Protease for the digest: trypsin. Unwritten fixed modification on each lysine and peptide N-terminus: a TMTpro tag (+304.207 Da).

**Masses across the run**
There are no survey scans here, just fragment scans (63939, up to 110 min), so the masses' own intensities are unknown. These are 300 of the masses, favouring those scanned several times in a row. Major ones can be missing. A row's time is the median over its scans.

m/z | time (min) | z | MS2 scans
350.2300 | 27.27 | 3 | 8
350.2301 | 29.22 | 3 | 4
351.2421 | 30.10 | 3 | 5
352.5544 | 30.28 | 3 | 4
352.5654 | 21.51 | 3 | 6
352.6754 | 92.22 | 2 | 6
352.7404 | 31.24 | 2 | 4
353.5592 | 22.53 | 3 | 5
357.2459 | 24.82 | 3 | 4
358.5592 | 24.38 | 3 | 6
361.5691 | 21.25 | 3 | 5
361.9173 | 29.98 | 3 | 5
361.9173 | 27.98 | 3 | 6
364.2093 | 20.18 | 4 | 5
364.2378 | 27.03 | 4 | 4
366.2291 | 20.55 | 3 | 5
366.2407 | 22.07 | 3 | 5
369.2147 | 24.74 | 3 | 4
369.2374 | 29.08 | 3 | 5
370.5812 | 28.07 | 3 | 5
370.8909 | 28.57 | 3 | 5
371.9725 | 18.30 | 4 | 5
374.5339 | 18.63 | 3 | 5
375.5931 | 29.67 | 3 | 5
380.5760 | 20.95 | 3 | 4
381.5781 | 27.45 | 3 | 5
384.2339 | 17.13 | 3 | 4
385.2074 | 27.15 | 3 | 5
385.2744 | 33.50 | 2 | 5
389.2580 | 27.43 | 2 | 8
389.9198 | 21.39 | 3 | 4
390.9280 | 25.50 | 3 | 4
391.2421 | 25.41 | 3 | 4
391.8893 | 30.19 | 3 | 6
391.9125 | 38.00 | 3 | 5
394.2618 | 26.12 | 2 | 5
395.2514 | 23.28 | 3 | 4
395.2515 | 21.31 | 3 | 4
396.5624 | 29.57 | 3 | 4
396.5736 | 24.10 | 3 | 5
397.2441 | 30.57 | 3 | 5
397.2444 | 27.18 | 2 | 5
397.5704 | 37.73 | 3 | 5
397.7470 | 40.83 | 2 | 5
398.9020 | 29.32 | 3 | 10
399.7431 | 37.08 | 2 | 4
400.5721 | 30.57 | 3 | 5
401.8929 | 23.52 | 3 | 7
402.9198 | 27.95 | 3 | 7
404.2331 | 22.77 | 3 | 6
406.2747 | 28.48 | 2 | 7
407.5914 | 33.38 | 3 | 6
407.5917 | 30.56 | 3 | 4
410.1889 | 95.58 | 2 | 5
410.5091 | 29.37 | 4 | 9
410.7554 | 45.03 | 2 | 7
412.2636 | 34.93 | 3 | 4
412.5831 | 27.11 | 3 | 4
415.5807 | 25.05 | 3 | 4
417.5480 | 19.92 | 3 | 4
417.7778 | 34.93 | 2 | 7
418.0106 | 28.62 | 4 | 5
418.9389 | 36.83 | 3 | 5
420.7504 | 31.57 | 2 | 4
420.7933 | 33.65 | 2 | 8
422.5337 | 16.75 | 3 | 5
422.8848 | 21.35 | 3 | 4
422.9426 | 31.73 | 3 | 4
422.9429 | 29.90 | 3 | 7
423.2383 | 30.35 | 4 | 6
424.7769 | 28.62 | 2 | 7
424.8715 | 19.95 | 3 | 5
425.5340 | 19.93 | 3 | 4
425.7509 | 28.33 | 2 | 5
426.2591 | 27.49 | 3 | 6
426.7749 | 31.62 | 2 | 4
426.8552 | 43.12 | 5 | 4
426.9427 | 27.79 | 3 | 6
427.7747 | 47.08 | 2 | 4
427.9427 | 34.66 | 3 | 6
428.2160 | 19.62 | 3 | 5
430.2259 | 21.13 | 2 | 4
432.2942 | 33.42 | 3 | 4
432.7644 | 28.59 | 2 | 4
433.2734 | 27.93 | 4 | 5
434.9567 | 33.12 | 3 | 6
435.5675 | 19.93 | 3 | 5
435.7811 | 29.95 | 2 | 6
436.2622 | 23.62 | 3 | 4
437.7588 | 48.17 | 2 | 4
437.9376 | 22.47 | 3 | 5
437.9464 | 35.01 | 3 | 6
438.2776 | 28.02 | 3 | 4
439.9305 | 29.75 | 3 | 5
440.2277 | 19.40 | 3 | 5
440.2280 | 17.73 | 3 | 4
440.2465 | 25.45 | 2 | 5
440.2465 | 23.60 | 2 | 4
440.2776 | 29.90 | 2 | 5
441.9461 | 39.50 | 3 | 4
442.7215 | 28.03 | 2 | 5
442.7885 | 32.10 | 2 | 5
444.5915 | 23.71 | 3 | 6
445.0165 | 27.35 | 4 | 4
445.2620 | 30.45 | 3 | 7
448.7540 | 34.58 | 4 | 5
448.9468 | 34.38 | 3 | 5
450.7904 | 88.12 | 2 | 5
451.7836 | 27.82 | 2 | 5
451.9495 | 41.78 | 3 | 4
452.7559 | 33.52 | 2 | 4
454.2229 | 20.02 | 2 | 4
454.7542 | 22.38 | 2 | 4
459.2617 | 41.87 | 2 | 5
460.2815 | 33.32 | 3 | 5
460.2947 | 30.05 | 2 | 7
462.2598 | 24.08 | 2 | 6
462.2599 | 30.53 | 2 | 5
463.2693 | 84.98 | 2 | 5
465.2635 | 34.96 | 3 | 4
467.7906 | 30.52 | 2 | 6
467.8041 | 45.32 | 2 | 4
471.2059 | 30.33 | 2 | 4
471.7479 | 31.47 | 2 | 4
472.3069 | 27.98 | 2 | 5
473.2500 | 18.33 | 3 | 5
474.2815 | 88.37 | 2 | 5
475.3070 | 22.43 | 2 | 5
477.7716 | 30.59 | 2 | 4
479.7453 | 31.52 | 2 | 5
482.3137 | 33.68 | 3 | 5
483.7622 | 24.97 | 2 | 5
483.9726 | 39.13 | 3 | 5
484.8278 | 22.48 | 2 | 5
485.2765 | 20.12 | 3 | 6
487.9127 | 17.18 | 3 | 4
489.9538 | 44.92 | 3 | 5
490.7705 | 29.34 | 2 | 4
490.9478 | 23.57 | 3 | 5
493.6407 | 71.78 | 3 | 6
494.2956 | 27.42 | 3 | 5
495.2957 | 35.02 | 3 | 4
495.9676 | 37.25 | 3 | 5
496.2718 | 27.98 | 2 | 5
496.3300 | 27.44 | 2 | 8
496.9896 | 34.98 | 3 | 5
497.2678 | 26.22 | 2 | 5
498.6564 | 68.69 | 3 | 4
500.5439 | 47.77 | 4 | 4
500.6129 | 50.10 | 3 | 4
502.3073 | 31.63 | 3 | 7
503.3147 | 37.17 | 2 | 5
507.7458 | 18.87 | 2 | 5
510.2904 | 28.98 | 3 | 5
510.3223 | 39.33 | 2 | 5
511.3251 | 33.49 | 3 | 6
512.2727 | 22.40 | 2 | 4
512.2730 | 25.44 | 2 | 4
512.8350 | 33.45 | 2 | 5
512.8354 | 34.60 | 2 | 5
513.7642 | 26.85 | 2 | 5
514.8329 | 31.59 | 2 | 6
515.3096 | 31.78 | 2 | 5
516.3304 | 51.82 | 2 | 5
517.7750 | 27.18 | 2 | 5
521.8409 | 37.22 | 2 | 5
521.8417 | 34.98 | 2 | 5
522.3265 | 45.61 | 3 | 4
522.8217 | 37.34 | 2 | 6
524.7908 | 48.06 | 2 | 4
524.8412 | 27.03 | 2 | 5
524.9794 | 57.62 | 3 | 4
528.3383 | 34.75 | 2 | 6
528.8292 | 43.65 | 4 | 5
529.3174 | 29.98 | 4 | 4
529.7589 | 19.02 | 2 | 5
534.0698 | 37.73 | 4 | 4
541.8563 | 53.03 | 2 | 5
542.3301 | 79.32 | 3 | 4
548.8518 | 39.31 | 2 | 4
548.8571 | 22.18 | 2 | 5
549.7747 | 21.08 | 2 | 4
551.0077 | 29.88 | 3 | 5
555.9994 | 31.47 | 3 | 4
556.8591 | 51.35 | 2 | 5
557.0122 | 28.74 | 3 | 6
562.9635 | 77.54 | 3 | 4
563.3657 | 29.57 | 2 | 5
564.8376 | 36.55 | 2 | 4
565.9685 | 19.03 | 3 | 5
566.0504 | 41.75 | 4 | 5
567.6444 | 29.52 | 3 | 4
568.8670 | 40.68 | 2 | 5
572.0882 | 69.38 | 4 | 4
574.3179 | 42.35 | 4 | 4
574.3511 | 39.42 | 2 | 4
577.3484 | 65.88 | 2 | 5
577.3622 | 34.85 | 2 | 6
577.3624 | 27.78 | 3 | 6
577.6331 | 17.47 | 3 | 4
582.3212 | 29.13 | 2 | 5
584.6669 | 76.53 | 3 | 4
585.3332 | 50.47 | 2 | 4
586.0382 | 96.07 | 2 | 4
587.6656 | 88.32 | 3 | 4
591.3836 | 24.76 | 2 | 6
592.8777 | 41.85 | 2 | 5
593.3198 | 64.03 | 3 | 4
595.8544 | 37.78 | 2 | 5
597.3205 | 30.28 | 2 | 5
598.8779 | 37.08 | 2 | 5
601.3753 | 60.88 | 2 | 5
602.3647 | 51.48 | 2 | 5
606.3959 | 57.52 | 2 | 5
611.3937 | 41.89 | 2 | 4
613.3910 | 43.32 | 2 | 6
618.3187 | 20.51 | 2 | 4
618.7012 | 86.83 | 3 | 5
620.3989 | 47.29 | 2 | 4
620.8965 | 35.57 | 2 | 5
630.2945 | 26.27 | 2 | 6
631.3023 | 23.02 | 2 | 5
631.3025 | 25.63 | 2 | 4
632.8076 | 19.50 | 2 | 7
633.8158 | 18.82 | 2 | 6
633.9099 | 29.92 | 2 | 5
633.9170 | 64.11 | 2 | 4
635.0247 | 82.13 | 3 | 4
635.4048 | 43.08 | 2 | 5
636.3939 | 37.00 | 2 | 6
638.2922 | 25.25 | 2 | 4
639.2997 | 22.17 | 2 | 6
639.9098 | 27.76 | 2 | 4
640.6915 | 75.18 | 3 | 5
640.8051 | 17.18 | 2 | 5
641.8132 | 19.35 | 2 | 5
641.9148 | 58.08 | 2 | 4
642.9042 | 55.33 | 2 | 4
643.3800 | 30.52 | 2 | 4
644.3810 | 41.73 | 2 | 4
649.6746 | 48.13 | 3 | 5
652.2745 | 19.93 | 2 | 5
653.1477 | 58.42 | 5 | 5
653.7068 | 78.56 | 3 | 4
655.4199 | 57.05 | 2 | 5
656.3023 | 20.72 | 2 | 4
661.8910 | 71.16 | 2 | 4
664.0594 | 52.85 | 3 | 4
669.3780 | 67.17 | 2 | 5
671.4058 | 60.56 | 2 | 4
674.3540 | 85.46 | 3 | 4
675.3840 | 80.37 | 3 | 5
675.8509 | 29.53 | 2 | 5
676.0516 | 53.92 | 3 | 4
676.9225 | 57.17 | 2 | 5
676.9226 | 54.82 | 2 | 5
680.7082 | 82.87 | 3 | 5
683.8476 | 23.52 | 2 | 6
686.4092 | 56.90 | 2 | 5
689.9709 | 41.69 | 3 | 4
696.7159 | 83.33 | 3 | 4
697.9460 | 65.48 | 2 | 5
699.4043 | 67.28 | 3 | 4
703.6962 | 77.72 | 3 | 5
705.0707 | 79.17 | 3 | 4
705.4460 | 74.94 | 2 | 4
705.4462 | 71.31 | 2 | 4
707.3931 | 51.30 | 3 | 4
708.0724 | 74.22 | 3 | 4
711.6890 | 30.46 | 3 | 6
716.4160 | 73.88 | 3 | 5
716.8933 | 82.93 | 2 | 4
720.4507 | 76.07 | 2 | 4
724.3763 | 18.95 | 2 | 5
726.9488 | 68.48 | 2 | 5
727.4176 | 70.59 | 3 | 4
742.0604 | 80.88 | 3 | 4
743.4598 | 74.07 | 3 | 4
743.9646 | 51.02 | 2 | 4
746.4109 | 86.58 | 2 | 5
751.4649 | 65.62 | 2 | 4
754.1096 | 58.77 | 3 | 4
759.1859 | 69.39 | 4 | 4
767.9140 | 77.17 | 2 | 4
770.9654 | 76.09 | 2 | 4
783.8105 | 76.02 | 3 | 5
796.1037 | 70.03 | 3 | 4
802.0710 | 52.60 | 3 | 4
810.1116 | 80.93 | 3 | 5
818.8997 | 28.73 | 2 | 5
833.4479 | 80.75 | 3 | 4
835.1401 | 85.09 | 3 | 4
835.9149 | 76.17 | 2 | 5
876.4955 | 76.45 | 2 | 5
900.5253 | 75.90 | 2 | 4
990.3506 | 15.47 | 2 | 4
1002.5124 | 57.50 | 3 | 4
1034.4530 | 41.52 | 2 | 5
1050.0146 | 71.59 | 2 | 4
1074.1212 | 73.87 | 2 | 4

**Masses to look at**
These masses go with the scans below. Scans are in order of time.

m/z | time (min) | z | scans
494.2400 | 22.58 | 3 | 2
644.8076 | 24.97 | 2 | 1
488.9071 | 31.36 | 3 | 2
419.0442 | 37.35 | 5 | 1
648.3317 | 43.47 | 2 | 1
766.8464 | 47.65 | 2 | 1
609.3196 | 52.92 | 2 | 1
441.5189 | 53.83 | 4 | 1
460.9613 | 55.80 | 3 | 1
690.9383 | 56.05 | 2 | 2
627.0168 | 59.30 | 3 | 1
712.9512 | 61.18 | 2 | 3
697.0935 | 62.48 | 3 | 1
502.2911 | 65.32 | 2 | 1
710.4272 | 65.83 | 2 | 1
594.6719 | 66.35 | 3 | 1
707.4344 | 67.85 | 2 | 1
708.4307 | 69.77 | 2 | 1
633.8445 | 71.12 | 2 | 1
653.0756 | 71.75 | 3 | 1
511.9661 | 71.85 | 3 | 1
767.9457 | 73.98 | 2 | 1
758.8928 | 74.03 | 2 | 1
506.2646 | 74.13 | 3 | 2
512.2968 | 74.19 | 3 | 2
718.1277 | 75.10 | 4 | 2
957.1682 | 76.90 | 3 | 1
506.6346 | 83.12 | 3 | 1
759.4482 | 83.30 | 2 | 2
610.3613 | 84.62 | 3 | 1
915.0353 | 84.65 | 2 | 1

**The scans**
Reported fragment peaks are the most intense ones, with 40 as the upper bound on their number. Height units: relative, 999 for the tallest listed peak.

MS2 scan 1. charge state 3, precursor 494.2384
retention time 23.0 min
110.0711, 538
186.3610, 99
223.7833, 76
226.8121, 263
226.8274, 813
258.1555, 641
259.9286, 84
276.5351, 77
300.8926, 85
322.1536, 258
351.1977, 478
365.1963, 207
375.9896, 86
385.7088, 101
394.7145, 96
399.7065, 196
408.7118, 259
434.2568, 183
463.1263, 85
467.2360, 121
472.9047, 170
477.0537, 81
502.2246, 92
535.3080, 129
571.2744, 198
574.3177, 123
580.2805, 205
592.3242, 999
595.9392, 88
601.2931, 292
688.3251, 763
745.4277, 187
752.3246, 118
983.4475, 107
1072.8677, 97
Fragment matches: y2 +M[+15.9949]R = 322.15 | y6 = 752.32 | b1 +E = 434.26 | b2 +T = 535.31 | b3 +G = 592.32 | b4++ +H = 365.20 | b5++ +S = 408.71 | b8++ +VED = 580.28 | y2-CH4SO = 258.16 | y4-CH4SO = 502.22 | y5-CH4SO = 601.29 | y6-CH4SO = 688.33 | y9-CH4SO = 983.45 | b3-H2O = 574.32 | b5-H2O++ = 399.71 | b8-H2O++ = 571.27 | parent-CH4SO+++ = 472.90 | imm(H) = 110.07
Candidate sequences:
1. ETGHSVEDM[+15.9949]R: high, 99%

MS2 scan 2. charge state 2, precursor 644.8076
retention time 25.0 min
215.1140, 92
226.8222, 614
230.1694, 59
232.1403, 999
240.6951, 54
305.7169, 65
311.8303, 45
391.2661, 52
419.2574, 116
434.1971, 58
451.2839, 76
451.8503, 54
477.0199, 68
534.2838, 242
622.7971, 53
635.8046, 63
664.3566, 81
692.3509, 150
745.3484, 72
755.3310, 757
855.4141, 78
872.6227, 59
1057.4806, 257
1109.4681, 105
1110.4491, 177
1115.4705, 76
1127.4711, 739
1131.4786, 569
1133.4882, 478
Fragment matches: y2 +GR = 232.14 | y4 +SD = 434.20 | y7 +GTY = 755.33 | b1 +N = 419.26 | b2 +D = 534.28 | b4 +GT = 692.35 | b5 +Y = 855.41 | b7 +SD = 1057.48 | y2-NH3 = 215.11 | a1 = 391.27 | a4 = 664.36 | parent-H2O++ = 635.80
Candidate sequences:
1. NDGTYSDGR: high, 99%

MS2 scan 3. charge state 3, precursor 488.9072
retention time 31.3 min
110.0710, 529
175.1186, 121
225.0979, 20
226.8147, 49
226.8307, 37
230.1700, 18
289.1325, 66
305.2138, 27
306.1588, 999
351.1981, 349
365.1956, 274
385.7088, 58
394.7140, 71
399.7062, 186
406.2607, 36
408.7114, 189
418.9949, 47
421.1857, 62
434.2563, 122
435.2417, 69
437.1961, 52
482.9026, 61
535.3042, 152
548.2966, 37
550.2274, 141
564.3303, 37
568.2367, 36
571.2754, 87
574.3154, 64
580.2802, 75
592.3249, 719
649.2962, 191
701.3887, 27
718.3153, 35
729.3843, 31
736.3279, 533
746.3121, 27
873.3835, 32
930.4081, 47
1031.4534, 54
Relative to scan 1, the neutral mass is about 15.99 Da lighter. Recurring here: scan 1's b1, b2, b3, b4++, b5++ and b8++. Shifted by that mass: scan 1's y2 to 306.16, y6 to 736.33.
Fragment matches: y1 +R = 175.12 | y2 +M = 306.16 | y3 +D = 421.19 | y4 +E = 550.23 | y5 +V = 649.30 | y6 +S = 736.33 | y7 +H = 873.38 | y7++ = 437.20 | y8 +G = 930.41 | y9 +T = 1031.45 | b1 +E = 434.26 | b2 +T = 535.30 | b3 +G = 592.32 | b4 +H = 729.38 | b4++ = 365.20 | b5++ +S = 408.71 | b8++ +VED = 580.28 | y2-NH3 = 289.13 | y6-H2O = 718.32 | b3-H2O = 574.32 | b5-H2O++ = 399.71 | b8-H2O++ = 571.28 | a1 = 406.26 | a3 = 564.33 | a4 = 701.39 | parent-H2O+++ = 482.90 | int HS = 225.10 | imm(H) = 110.07 | whole tag = 305.21
Candidate sequences:
1. ETGHSVEDMR: high, 99%

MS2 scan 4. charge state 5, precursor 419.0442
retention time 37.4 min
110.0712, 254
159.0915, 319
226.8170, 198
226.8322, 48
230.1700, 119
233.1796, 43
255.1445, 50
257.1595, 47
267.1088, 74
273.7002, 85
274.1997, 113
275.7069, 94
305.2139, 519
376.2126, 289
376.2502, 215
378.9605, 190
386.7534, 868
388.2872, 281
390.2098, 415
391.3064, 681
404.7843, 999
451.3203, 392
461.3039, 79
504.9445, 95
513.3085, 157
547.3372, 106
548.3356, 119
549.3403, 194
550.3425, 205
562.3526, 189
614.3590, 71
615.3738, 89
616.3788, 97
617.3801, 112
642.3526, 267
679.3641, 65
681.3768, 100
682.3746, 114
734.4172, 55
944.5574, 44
Fragment matches: y1 +K = 451.32 | b1 +A = 376.25 | b2 +H = 513.31 | b2++ = 257.16 | b3 +E = 642.35 | b4++ +H = 390.21 | b7+++ +WKD = 504.94 | y2-NH3 = 562.35 | a3 = 614.36 | int WKD = 734.42 | imm(H) = 110.07 | imm(W) = 159.09 | whole tag = 305.21
Candidate sequences:
1. AHEHWKDQK: fairly high, 85%
2. something unlisted: very low, 15%

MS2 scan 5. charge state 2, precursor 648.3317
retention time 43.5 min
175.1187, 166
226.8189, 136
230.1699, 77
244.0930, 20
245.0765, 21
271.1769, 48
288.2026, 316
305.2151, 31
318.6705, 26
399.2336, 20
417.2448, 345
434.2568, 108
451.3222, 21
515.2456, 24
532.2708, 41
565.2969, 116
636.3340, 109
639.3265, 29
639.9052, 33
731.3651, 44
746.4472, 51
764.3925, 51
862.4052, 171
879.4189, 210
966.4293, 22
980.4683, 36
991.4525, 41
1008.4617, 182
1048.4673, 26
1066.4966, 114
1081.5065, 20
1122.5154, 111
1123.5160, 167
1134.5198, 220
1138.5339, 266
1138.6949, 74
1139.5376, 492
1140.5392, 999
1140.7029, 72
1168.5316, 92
Fragment matches: y1 +R = 175.12 | y2 +L = 288.20 | y3 +E = 417.24 | y4 +D = 532.27 | y6 +AQ = 731.37 | y7 +M = 862.41 | b1 +E = 434.26 | b2 +M = 565.30 | b3 +A = 636.33 | b4 +Q = 764.39 | b5 +D = 879.42 | b6 +E = 1008.46 | y2-NH3 = 271.18 | y3-H2O = 399.23 | y4-NH3 = 515.25 | a6 = 980.47 | parent-H2O++ = 639.33 | whole tag = 305.22
Candidate sequences:
1. EMAQDELR: high, 99%

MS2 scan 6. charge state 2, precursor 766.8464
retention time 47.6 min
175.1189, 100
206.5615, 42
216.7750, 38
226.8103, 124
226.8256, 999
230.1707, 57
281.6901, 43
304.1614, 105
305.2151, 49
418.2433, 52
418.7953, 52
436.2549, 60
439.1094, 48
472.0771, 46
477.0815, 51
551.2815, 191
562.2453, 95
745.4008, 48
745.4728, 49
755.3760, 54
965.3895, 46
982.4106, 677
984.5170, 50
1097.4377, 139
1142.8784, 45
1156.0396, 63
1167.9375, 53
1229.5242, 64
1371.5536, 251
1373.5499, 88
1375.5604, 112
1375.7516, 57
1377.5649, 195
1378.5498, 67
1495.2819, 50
Fragment matches: y1 +R = 175.12 | y2 +E = 304.16 | y4 +EE = 562.25 | y8 = 982.41 | y9 +N[+0.9840] = 1097.44 | b1 +M = 436.25 | b2 +N[+0.9840] = 551.28 | b4 +GF = 755.38 | b8 = 1229.52 | y8-NH3 = 965.39 | whole tag = 305.22
Candidate sequences:
1. MN[+0.9840]GFSEEEER: high, 99%

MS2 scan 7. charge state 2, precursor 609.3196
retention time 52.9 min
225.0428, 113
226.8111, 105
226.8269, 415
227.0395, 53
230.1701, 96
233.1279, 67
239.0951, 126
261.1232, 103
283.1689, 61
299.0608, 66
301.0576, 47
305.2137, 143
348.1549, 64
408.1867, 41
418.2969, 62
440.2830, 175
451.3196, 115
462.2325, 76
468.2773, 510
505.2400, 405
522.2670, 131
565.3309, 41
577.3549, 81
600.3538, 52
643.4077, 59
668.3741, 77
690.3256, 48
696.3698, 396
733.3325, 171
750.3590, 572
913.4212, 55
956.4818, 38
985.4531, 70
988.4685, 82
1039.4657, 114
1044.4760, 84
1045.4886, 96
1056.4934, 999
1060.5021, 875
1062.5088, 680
Fragment matches: y4 = 522.27 | y6 +PM = 750.36 | b1 +Y = 468.28 | b2 +P = 565.33 | b3 +M = 696.37 | b5 +PY = 956.48 | y3-NH3 = 408.19 | y4-NH3 = 505.24 | y6-NH3 = 733.33 | a1 = 440.28 | a3 = 668.37 | int PYS = 348.15 | whole tag = 305.21
Candidate sequences:
1. YPMPYSR: low, 60%
2. something unlisted: low, 40%

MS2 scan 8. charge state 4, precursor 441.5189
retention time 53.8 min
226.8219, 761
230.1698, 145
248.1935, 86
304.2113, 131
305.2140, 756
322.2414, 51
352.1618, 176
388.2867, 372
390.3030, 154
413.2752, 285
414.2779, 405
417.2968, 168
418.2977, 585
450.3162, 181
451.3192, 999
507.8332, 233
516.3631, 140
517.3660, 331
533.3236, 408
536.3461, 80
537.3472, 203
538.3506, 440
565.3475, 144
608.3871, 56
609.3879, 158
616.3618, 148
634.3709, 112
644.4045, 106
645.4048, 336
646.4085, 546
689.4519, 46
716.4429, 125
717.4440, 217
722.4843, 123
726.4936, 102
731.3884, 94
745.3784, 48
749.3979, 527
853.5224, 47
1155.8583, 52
Fragment matches: y1 +K = 451.32 | y3++ +MK = 507.83 | y4++ +D = 565.35 | b1 +L = 418.30 | b2 +D = 533.32 | b3 +T = 634.37 | b4 +D = 749.40 | b3-H2O = 616.36 | b4-H2O = 731.39 | a1 = 390.30 | whole tag = 305.21
Candidate sequences:
1. LDTDMKK: high, 99%

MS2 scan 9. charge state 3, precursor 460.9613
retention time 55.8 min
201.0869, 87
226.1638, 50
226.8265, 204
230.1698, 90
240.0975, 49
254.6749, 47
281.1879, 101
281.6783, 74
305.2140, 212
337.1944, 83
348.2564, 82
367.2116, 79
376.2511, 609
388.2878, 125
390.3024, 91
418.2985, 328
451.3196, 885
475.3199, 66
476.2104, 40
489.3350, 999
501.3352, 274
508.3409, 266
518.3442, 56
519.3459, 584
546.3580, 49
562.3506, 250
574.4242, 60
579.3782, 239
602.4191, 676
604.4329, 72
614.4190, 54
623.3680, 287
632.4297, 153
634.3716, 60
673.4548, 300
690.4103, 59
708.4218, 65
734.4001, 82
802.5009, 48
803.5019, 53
Fragment matches: y1 +K = 451.32 | y1++ = 226.16 | y2 +Q = 579.38 | y3 +E = 708.42 | b1 +A = 376.25 | b2 +I = 489.34 | b3 +L = 602.42 | b4 +A = 673.45 | b5 +E = 802.50 | y2-NH3 = 562.35 | y2-NH3++ = 281.68 | y3-H2O = 690.41 | a1 = 348.26 | a3 = 574.42 | int AE = 201.09 | whole tag = 305.21
Candidate sequences:
1. AILAEQK: low, 50%
2. ALLAEQK: low, 50%
Mass alone cannot separate the I and L versions.

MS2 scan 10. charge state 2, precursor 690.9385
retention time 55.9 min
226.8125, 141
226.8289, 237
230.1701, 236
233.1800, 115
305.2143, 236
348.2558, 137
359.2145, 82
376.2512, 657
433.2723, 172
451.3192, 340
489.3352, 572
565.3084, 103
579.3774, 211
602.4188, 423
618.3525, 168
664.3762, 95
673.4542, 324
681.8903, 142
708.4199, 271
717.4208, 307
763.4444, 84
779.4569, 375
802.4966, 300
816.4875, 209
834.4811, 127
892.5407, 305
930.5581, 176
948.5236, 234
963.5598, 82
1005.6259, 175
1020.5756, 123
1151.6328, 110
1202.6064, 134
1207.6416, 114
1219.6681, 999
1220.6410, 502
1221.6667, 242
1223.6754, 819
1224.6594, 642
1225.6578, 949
Fragment matches: y1 +K = 451.32 | y2 +Q = 579.38 | y3 +E = 708.42 | y4 +A = 779.46 | y5 +L = 892.54 | y6 +I = 1005.63 | b1 +A = 376.25 | b2 +I = 489.34 | b3 +L = 602.42 | b4 +A = 673.45 | b5 +E = 802.50 | b6 +Q = 930.56 | a1 = 348.26 | whole tag = 305.21
Candidate sequences:
1. AILAEQK: low, 50%
2. ALLAEQK: low, 50%
Mass alone cannot separate the I and L versions.
Looks chimeric with: QNAVVFGVSR (2+, m/z 690.90): y5 = 565.31 | b3 = 618.35 | y6 = 664.38 | b4 = 717.42 | y7 = 763.44 | b5 = 816.49 | y8 = 834.48 | y9 = 948.52 | b6 = 963.56 | b7 = 1020.58

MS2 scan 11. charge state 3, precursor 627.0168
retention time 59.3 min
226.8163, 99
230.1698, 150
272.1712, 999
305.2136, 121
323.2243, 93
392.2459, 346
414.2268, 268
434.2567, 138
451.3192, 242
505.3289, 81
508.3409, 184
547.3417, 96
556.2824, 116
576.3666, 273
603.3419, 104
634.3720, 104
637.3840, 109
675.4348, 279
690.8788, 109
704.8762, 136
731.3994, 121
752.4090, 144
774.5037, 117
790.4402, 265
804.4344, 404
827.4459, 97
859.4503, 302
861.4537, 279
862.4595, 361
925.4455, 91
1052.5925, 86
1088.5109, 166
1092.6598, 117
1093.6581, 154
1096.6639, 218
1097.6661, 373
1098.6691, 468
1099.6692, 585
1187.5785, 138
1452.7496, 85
Fragment matches: y2 +PR = 272.17 | y7 = 827.45 | y7++ = 414.23 | b1 +S = 392.25 | b2 +L = 505.33 | b3 +A = 576.37 | b4 +V = 675.43 | b5 +V = 774.50 | b7 +YD = 1052.59 | b12++ = 804.43 | y8-NH3 = 925.45 | y9-NH3 = 1088.51 | y10-NH3 = 1187.58 | b11-NH3++ = 731.40 | whole tag = 305.21
Candidate sequences:
1. SLAVVYDVNRGEPR: high, 99%

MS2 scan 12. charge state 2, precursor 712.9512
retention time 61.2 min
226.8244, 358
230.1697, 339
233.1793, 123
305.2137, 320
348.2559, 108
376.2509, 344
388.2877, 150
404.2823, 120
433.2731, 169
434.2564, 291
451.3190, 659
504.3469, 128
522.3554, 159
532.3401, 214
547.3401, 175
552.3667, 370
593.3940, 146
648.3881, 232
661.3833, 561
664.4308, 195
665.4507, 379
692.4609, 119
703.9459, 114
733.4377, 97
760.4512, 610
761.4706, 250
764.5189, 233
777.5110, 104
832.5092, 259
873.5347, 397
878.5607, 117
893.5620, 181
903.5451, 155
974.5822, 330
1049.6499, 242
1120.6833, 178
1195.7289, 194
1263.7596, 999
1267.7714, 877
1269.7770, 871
Fragment matches: y1 +K = 451.32 | y2 +T = 552.37 | y3 +L = 665.45 | y4 +V = 764.52 | y5 +E = 893.56 | y7 +GV = 1049.65 | b1 +A = 376.25 | b2 +G = 433.27 | b3 +V = 532.34 | b4 +E = 661.38 | b5 +V = 760.45 | b6 +L = 873.53 | b7 +T = 974.58 | a1 = 348.26 | a3 = 504.35 | parent-H2O++ = 703.95 | whole tag = 305.21
Candidate sequences:
1. AGVEVLTK: fairly high, 90%

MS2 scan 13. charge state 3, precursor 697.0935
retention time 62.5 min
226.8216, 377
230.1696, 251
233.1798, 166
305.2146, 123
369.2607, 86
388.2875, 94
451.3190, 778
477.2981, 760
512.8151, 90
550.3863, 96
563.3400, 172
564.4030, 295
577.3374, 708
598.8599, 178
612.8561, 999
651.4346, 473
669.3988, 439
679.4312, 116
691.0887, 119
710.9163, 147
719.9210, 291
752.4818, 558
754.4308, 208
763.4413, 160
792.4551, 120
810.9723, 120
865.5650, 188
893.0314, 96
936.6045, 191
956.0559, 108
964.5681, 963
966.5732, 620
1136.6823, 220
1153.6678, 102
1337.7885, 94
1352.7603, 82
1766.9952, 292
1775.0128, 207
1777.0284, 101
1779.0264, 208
Fragment matches: y1 +K = 451.32 | y2 +L = 564.40 | y3 +S = 651.43 | y4 +T = 752.48 | y5 +L = 865.57 | y6 +A = 936.60 | y8 +AE = 1136.68 | y10 +TD = 1352.76 | b1++ +K = 369.26 | b3++ +TD = 477.30 | b4++ +A = 512.82 | b5 +E = 1153.67 | b5++ = 577.34 | b6++ +A = 612.86 | b7 +L = 1337.79 | b7++ = 669.40 | b8++ +T = 719.92 | b9++ +S = 763.44 | b8-H2O++ = 710.92 | b9-H2O++ = 754.43 | b10-H2O++ = 810.97 | parent-H2O+++ = 691.09 | whole tag = 305.21
Candidate sequences:
1. KTDAEALTSLK: high, 99%

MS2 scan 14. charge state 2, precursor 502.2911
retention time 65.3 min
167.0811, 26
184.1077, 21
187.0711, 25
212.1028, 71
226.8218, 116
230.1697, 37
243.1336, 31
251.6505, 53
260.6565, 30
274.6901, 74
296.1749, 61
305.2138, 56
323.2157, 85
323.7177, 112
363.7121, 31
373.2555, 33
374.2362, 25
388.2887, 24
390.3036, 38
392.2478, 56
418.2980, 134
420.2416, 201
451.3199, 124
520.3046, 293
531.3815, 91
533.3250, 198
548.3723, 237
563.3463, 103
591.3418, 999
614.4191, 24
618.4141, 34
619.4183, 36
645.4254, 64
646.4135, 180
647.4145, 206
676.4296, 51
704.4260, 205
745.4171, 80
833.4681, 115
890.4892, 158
Fragment matches: nothing assigned
Candidate sequences: no reliable match

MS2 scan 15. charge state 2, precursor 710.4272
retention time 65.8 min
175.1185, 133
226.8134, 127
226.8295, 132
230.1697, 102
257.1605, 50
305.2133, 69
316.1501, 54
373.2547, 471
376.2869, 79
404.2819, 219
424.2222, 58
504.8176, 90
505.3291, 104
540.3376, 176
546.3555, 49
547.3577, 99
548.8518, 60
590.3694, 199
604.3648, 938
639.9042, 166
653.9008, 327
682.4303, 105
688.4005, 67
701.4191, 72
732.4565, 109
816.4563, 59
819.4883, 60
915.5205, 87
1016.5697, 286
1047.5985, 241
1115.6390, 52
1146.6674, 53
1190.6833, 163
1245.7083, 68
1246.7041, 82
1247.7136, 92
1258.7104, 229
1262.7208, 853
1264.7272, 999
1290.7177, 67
Fragment matches: y1 +R = 175.12 | y3 +VV = 373.25 | y6 +SLD = 688.40 | y7 +Q = 816.46 | y8 +V = 915.52 | y9 +T = 1016.57 | b1 +V = 404.28 | b2 +T = 505.33 | b4 +VQ = 732.46 | b5 +S = 819.49 | b7 +LD = 1047.60 | b8 +V = 1146.67 | y2-NH3 = 257.16 | a1 = 376.29 | parent-H2O++ = 701.42 | int SLD = 316.15 | whole tag = 305.21
Candidate sequences:
1. VTVQSLDVVR: high, 99%

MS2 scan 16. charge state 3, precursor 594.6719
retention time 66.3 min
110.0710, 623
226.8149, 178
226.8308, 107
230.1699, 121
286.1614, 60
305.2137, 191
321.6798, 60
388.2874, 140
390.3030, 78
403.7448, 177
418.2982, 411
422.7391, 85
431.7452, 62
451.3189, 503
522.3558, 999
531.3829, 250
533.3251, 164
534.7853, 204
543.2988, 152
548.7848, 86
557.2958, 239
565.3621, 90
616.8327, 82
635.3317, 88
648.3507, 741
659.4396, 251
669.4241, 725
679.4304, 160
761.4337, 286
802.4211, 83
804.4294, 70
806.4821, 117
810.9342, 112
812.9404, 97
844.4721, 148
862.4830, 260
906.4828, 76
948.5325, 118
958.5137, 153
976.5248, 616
Fragment matches: y1 +K = 451.32 | y2 +A = 522.36 | y3 +F = 669.42 | y4 +H = 806.48 | y4++ = 403.74 | b1 +I = 418.30 | b2 +N[+0.9840] = 533.33 | b3 +D = 648.35 | b4 +L = 761.43 | b5 +T = 862.48 | b6 +N = 976.52 | b7++ +H = 557.30 | y8-NH3++ = 616.83 | b5-H2O = 844.47 | b6-H2O = 958.51 | b7-NH3++ = 548.78 | a1 = 390.30 | a6 = 948.53 | imm(H) = 110.07 | whole tag = 305.21
Candidate sequences:
1. IN[+0.9840]DLTNHFAK: high, 99%

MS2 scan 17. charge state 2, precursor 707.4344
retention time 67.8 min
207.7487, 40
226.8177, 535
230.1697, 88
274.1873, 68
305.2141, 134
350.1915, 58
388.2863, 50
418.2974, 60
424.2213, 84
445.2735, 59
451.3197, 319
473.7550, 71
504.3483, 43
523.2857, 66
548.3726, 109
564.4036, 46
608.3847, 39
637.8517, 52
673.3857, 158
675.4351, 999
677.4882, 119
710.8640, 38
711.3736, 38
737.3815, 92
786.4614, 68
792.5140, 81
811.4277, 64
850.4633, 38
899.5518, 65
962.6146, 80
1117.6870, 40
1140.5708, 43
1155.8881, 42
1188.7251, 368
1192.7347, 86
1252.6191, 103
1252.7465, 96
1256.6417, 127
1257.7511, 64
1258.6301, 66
Fragment matches: y1 +K = 451.32 | y2 +I = 564.40 | y3 +L = 677.49 | y4 +D = 792.51 | y6 +GI = 962.61 | b4 = 737.38 | b5 +L = 850.46 | b2-CH4SO = 445.27 | b4-CH4SO = 673.39 | b6-CH4SO = 899.55 | parent-CH4SO++ = 675.44 | whole tag = 305.21
Candidate sequences:
1. M[+15.9949]GIDLIK: high, 99%

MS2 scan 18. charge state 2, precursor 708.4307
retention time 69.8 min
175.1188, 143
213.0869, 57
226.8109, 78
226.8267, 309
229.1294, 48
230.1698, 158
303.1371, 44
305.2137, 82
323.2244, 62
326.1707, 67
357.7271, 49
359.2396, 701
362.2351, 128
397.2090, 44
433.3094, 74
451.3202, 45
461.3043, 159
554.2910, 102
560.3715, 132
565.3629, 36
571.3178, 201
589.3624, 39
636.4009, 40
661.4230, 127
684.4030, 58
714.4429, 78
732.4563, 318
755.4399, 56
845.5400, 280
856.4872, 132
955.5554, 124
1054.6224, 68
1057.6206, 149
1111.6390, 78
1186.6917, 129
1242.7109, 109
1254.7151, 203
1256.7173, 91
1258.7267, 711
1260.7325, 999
Fragment matches: y1 +R = 175.12 | y3 +IA = 359.24 | y5 +PD = 571.32 | y6 +I = 684.40 | y7 +A = 755.44 | y8 +T = 856.49 | y9 +V = 955.56 | y10 +V = 1054.62 | b1 +G = 362.24 | b2 +V = 461.30 | b3 +V = 560.37 | b4 +T = 661.42 | b5 +A = 732.46 | b6 +I = 845.54 | b8 +PD = 1057.62 | y2-NH3 = 229.13 | y5-NH3 = 554.29 | b5-H2O = 714.44 | a2 = 433.31 | int PD = 213.09 | int IPD = 326.17 | int AIPD = 397.21 | whole tag = 305.21
Candidate sequences:
1. GVVTAIPDIAR: high, 99%

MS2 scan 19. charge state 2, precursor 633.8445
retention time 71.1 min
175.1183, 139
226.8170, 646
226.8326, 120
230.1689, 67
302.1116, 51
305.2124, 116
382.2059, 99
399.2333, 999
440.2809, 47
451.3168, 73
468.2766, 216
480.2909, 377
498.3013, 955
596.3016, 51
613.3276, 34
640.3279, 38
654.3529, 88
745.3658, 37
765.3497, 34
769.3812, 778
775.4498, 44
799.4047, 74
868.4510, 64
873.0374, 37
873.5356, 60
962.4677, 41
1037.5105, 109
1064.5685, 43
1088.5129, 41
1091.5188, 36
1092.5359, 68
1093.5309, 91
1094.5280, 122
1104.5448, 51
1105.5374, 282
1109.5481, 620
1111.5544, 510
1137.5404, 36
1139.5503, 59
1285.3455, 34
Fragment matches: y1 +R = 175.12 | y3 +E[-18.0106]L = 399.23 | y4 +V = 498.30 | y5 +D = 613.33 | y6 +W = 799.40 | b1 +Y = 468.28 | b2 +W = 654.35 | b3 +D = 769.38 | b4 +V = 868.45 | y3-NH3 = 382.21 | y4-H2O = 480.29 | y5-NH3 = 596.30 | a1 = 440.28 | int WD = 302.11 | whole tag = 305.21
Candidate sequences:
1. YWDVE[-18.0106]LR: fairly high, 90%

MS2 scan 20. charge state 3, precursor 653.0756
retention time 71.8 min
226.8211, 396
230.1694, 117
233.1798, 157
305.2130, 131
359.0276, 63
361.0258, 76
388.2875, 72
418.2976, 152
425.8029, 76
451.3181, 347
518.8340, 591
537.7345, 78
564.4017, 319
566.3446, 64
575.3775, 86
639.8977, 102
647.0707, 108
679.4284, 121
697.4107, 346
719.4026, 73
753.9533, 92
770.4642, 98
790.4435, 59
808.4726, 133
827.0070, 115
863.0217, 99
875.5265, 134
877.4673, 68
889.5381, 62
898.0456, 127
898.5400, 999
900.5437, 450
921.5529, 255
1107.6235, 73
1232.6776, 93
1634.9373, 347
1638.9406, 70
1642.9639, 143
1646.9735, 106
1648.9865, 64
Fragment matches: y1 +K = 451.32 | y2 +L = 564.40 | y3 +D = 679.43 | y4 +E = 808.47 | y5 +I = 921.55 | y7 +AD = 1107.62 | y8++ +K = 770.46 | b1 +L = 418.30 | b2++ +K = 425.80 | b4++ +AD = 518.83 | b5++ +I = 575.38 | b6++ +E = 639.90 | b7++ +D = 697.41 | b8++ +L = 753.95 | parent-H2O+++ = 647.07 | whole tag = 305.21
Candidate sequences:
1. LKADIEDLK: high, 99%

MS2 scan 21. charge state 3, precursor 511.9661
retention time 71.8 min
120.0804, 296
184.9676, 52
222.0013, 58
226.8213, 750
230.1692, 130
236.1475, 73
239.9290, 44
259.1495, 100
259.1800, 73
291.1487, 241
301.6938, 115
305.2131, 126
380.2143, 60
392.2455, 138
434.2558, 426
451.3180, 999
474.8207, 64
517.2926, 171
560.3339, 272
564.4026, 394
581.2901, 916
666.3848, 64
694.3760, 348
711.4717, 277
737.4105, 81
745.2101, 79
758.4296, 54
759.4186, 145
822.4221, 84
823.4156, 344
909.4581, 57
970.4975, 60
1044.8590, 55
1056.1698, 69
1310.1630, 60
Fragment matches: y1 +K = 451.32 | y2 +L = 564.40 | y3 +F = 711.47 | b1 +E = 434.26 | b2 +M[+15.9949] = 581.29 | b3 +I = 694.38 | b4 +E = 823.42 | b2-CH4SO = 517.29 | b4-CH4SO = 759.42 | a3 = 666.38 | imm(F) = 120.08 | whole tag = 305.21
Candidate sequences:
1. EM[+15.9949]IEFLK: high, 99%

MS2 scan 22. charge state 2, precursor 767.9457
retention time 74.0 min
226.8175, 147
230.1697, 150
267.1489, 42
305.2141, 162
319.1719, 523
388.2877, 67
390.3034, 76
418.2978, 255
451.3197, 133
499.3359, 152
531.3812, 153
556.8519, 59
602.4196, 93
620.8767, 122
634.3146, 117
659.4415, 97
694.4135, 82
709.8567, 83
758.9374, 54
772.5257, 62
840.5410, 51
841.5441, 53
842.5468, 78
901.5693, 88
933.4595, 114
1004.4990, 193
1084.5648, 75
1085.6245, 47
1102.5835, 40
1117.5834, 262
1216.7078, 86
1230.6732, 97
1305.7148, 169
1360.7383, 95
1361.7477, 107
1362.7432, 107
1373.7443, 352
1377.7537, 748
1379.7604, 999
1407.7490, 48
Fragment matches: y3 +SGR = 319.17 | y6 +TVD = 634.31 | y9 +GLE = 933.46 | y10 +A = 1004.50 | y11 +I = 1117.58 | b1 +L = 418.30 | b2 +I = 531.38 | b3 +A = 602.42 | b4 +G = 659.44 | b5 +L = 772.53 | b6 +E = 901.57 | b9 +TVD = 1216.71 | a1 = 390.30 | parent-H2O++ = 758.94 | whole tag = 305.21
Candidate sequences:
1. LIAGLETVDSGR: fairly high, 90%

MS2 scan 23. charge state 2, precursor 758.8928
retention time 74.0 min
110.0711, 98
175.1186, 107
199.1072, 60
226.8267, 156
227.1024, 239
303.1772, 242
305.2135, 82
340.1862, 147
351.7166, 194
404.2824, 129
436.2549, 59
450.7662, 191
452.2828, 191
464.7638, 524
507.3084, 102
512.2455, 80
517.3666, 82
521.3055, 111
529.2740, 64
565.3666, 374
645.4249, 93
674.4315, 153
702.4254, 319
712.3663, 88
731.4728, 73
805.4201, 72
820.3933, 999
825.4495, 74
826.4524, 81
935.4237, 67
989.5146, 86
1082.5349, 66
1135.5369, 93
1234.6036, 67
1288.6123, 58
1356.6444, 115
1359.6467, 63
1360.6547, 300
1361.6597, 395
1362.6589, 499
Fragment matches: y1 +R = 175.12 | y2 +Q = 303.18 | y4 +PE = 529.27 | y6 +LY = 805.42 | b1 +M = 436.25 | b3 +FE = 712.37 | b4 +L = 825.45 | y4-NH3 = 512.25 | whole tag = 305.21
Candidate sequences:
1. MFELYPEQR: fairly high, 90%
Looks chimeric with: FLHPEIVTVDPGYAEAGR (3+, m/z 759.07): b2 = 565.37 | b3 = 702.43 | y8 = 820.39 | y9 = 935.42 | y11 = 1135.54 | y12 = 1234.60

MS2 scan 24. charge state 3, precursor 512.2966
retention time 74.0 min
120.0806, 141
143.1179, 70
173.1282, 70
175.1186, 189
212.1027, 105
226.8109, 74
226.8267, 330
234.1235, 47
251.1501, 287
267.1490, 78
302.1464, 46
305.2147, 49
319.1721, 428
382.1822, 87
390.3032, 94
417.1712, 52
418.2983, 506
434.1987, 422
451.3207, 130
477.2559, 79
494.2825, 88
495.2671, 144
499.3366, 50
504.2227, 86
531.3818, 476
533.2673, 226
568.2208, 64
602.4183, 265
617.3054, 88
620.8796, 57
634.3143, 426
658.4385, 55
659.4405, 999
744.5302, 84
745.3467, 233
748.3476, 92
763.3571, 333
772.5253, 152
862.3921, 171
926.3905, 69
Same neutral mass as scan 22, in a different charge state and at about the same time. The peaks in common include that scan's b1, b2, b3, b4, b5, y3 and y6.
Fragment matches: y1 +R = 175.12 | y3 +SG = 319.17 | y4 +D = 434.20 | y5 +V = 533.27 | y6 +T = 634.31 | y7 +E = 763.36 | y7++ = 382.18 | b1 +L = 418.30 | b2 +I = 531.38 | b3 +A = 602.42 | b4 +G = 659.44 | b5 +L = 772.53 | y3-NH3 = 302.15 | y4-NH3 = 417.17 | y7-H2O = 745.35 | a1 = 390.30 | a5 = 744.53 | whole tag = 305.21
Candidate sequences:
1. LIAGLETVDSGR: high, 99%

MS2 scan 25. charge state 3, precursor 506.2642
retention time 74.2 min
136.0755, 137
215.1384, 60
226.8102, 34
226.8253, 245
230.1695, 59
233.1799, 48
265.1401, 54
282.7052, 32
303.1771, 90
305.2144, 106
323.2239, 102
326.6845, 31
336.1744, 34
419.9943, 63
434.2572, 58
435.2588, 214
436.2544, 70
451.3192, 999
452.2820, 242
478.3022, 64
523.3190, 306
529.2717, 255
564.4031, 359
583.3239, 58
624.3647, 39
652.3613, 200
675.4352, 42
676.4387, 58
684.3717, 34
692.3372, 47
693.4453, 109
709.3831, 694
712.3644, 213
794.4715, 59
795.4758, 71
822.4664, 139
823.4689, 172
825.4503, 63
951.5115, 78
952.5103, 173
Same neutral mass as scan 23, in a different charge state and at about the same time. Shared peaks include scan 23's b1, b3, b4, y2 and y4.
Fragment matches: y2 +QR = 303.18 | y4 +PE = 529.27 | y4++ = 265.14 | y5 +Y = 692.34 | b1 +M = 436.25 | b2 +F = 583.32 | b3 +E = 712.36 | b4 +L = 825.45 | a3 = 684.37 | imm(Y) = 136.08 | whole tag = 305.21
Candidate sequences:
1. MFELYPEQR: high, 99%
Looks chimeric with: FAEGLEIK (3+, m/z 505.64): y1 = 451.32 | b2 = 523.32 | y2 = 564.40 | b3 = 652.36 | y3 = 693.45 | b4 = 709.38 | b5 = 822.47 | b6 = 951.51

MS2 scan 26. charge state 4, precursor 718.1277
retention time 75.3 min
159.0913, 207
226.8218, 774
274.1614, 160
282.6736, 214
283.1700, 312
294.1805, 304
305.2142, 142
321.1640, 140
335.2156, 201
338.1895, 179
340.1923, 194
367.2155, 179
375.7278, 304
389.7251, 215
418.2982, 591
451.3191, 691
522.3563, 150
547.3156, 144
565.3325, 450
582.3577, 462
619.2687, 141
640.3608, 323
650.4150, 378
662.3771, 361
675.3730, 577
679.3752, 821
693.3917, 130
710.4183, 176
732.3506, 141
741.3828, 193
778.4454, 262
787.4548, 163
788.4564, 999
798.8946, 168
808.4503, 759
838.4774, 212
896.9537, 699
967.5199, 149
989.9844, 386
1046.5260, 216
Fragment matches: y5 = 619.27 | y6 +I = 732.35 | y10++ = 741.38 | y11++ +D = 798.89 | y13++ +PV = 896.95 | y15++ +GE = 989.98 | y16++ +L = 1046.53 | b1 +I = 418.30 | b2 +M[+15.9949] = 565.33 | b3 +N = 679.38 | b4 +V = 778.45 | b2-H2O = 547.32 | whole tag = 305.21
Candidate sequences:
1. IM[+15.9949]NVLGEPVDMKGEIGEEER: high, 99%
Looks chimeric with: NQQLPLTVSYVGQTAEGAQMK (4+, m/z 718.64): y1 = 451.32 | y2 = 582.36 | b3 = 675.37 | y3 = 710.42 | b4 = 788.46 | y5 = 838.48 | y6 = 967.52

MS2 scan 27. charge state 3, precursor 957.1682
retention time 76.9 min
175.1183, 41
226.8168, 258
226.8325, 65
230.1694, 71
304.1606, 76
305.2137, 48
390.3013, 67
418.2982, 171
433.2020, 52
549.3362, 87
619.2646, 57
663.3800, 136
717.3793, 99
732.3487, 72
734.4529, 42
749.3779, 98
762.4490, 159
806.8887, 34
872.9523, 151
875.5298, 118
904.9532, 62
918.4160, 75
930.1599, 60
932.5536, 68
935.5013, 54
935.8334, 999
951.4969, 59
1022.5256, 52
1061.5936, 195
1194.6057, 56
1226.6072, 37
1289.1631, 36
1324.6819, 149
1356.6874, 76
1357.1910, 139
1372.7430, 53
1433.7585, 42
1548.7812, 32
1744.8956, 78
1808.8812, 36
The same neutral mass as scan 26, at another charge, but 2 min later. A modification may sit on another residue here, which would move the fragments between the two sites. Recurring here: scan 26's b1, y5 and y6.
Fragment matches: y1 +R = 175.12 | y2 +E = 304.16 | y3 +E = 433.20 | y5 +GE = 619.26 | y6 +I = 732.35 | y8 +GE = 918.42 | y10++ +M[+15.9949]K = 749.38 | y11++ +D = 806.89 | y13 +PV = 1808.88 | y13++ = 904.95 | y19++ = 1226.61 | b1 +I = 418.30 | b2 +M = 549.34 | b3 +N = 663.38 | b4 +V = 762.45 | b5 +L = 875.53 | b6 +G = 932.55 | b7 +E = 1061.59 | b10 +PVD = 1372.74 | y10-CH4SO = 1433.76 | y10-CH4SO++ = 717.38 | y11-CH4SO = 1548.78 | y13-CH4SO = 1744.90 | y13-CH4SO++ = 872.95 | y19-CH4SO++ = 1194.61 | a1 = 390.30 | a4 = 734.45 | parent-CH4SO+++ = 935.83 | parent-NH3+++ = 951.50 | whole tag = 305.21
Candidate sequences:
1. IMNVLGEPVDM[+15.9949]KGEIGEEER: high, 99%

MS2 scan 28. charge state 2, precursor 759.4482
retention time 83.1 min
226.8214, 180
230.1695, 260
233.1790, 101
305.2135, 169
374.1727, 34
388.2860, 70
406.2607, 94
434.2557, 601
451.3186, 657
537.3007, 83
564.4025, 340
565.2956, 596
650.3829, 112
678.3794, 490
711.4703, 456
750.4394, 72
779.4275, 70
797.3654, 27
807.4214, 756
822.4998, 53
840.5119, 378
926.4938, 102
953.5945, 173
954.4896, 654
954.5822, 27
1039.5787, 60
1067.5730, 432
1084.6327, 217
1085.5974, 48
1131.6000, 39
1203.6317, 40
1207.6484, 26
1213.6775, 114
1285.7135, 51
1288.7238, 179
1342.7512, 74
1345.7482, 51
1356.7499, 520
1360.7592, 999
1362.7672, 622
Against scan 21, the neutral mass is about 15.99 Da lighter. The peaks in common include that scan's b1, y1, y2 and y3. Shifted by that mass: that scan's b2 to 565.30, b3 to 678.38, b4 to 807.42.
Fragment matches: y1 +K = 451.32 | y2 +L = 564.40 | y3 +F = 711.47 | y4 +E = 840.51 | y5 +I = 953.59 | y6 +M = 1084.63 | b1 +E = 434.26 | b2 +M = 565.30 | b3 +I = 678.38 | b4 +E = 807.42 | b5 +F = 954.49 | b6 +L = 1067.57 | y4-H2O = 822.50 | a1 = 406.26 | a2 = 537.30 | a3 = 650.38 | a4 = 779.43 | a5 = 926.49 | a6 = 1039.58 | parent-H2O++ = 750.44 | int MIE = 374.17 | whole tag = 305.21
Candidate sequences:
1. EMIEFLK: high, 99%

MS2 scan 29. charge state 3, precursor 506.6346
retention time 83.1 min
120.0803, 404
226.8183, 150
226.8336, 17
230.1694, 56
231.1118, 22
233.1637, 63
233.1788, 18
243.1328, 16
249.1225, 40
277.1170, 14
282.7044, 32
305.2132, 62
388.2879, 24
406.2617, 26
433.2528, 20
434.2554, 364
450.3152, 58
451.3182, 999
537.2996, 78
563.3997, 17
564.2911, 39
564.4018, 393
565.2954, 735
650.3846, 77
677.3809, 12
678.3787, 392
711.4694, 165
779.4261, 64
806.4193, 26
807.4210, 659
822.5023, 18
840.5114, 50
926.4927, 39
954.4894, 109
The same neutral mass as scan 28, in a different charge state and at about the same time. Shared peaks include scan 28's b2, b3, b4, b5, y1, y2, y3 and y4.
Fragment matches: y1 +K = 451.32 | y2 +L = 564.40 | y2++ = 282.70 | y3 +F = 711.47 | y4 +E = 840.51 | b1 +E = 434.26 | b2 +M = 565.30 | b3 +I = 678.38 | b4 +E = 807.42 | b5 +F = 954.49 | y4-H2O = 822.50 | a1 = 406.26 | a2 = 537.30 | a3 = 650.38 | a4 = 779.43 | a5 = 926.49 | int IE = 243.13 | int EF-CO = 249.12 | int EF = 277.12 | imm(F) = 120.08 | whole tag = 305.21
Candidate sequences:
1. EMIEFLK: high, 99%

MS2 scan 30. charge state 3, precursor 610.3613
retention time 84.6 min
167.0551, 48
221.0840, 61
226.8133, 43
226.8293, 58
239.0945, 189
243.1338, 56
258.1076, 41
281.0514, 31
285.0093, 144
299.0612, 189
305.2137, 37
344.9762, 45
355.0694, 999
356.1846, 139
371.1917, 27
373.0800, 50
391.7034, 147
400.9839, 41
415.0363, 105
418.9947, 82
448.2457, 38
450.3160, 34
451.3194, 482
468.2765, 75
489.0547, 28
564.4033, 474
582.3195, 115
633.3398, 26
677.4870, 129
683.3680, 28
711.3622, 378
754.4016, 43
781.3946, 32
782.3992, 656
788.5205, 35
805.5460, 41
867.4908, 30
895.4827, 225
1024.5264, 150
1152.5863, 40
Fragment matches: y1 +K = 451.32 | y2 +L = 564.40 | y3 +L = 677.49 | y4 +Q = 805.55 | b1 +Y = 468.28 | b2 +N = 582.32 | b3 +E = 711.36 | b4 +A = 782.40 | b5 +L = 895.48 | b6 +E = 1024.53 | b7 +Q = 1152.59 | y4-NH3 = 788.52 | a3 = 683.37 | a4 = 754.40 | a5 = 867.49 | int LE = 243.13 | int EQ = 258.11 | int LEQ = 371.19 | whole tag = 305.21
Candidate sequences:
1. YNEALEQLLK: high, 99%

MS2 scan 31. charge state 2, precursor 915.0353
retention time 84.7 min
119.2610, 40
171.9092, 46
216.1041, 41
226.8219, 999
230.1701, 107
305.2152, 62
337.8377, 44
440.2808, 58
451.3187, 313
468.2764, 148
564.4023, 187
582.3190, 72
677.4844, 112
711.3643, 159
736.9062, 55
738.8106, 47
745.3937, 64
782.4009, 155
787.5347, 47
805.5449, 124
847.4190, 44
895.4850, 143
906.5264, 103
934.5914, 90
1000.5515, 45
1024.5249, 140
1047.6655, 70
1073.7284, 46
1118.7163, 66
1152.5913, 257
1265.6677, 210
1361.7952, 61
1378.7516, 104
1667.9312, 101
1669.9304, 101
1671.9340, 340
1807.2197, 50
Same neutral mass as scan 30, in a different charge state and at about the same time. The peaks in common include scan 30's b4, b5, b6, b7, y1, y2, y3 and y4.
Fragment matches: y1 +K = 451.32 | y2 +L = 564.40 | y3 +L = 677.48 | y4 +Q = 805.54 | y5 +E = 934.59 | y6 +L = 1047.67 | y7 +A = 1118.72 | y9 +NE = 1361.80 | b1 +Y = 468.28 | b2 +N = 582.32 | b3 +E = 711.36 | b4 +A = 782.40 | b5 +L = 895.49 | b6 +E = 1024.52 | b7 +Q = 1152.59 | b8 +L = 1265.67 | b9 +L = 1378.75 | y4-H2O = 787.53 | a1 = 440.28 | parent-NH3++ = 906.53 | whole tag = 305.22
Candidate sequences:
1. YNEALEQLLK: high, 99%

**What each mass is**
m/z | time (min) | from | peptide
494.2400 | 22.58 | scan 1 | ETGHSVEDM[+15.9949]R
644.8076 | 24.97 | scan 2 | NDGTYSDGR
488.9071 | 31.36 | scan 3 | ETGHSVEDMR
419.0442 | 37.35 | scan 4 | AHEHWKDQK
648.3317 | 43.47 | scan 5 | EMAQDELR
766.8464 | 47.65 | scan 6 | MN[+0.9840]GFSEEEER
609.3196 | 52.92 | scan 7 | YPMPYSR (uncertain)
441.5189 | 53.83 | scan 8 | LDTDMKK
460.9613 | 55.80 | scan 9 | AILAEQK (I or L uncertain)
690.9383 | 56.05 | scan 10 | AILAEQK (I or L uncertain)
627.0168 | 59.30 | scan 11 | SLAVVYDVNRGEPR
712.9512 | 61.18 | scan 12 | AGVEVLTK
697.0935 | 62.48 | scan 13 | KTDAEALTSLK
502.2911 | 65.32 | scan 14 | unknown
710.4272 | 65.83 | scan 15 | VTVQSLDVVR
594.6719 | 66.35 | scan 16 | IN[+0.9840]DLTNHFAK
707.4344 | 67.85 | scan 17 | M[+15.9949]GIDLIK
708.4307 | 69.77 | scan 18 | GVVTAIPDIAR
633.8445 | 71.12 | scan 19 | YWDVE[-18.0106]LR
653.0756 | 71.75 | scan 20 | LKADIEDLK
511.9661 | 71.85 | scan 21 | EM[+15.9949]IEFLK
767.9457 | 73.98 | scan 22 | LIAGLETVDSGR
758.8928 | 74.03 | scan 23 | MFELYPEQR
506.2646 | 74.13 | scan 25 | MFELYPEQR
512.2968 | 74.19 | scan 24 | LIAGLETVDSGR
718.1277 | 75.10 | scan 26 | IM[+15.9949]NVLGEPVDMKGEIGEEER
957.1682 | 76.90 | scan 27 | IMNVLGEPVDM[+15.9949]KGEIGEEER
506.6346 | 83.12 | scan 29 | EMIEFLK
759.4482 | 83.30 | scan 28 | EMIEFLK
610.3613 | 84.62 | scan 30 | YNEALEQLLK
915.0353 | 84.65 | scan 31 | YNEALEQLLK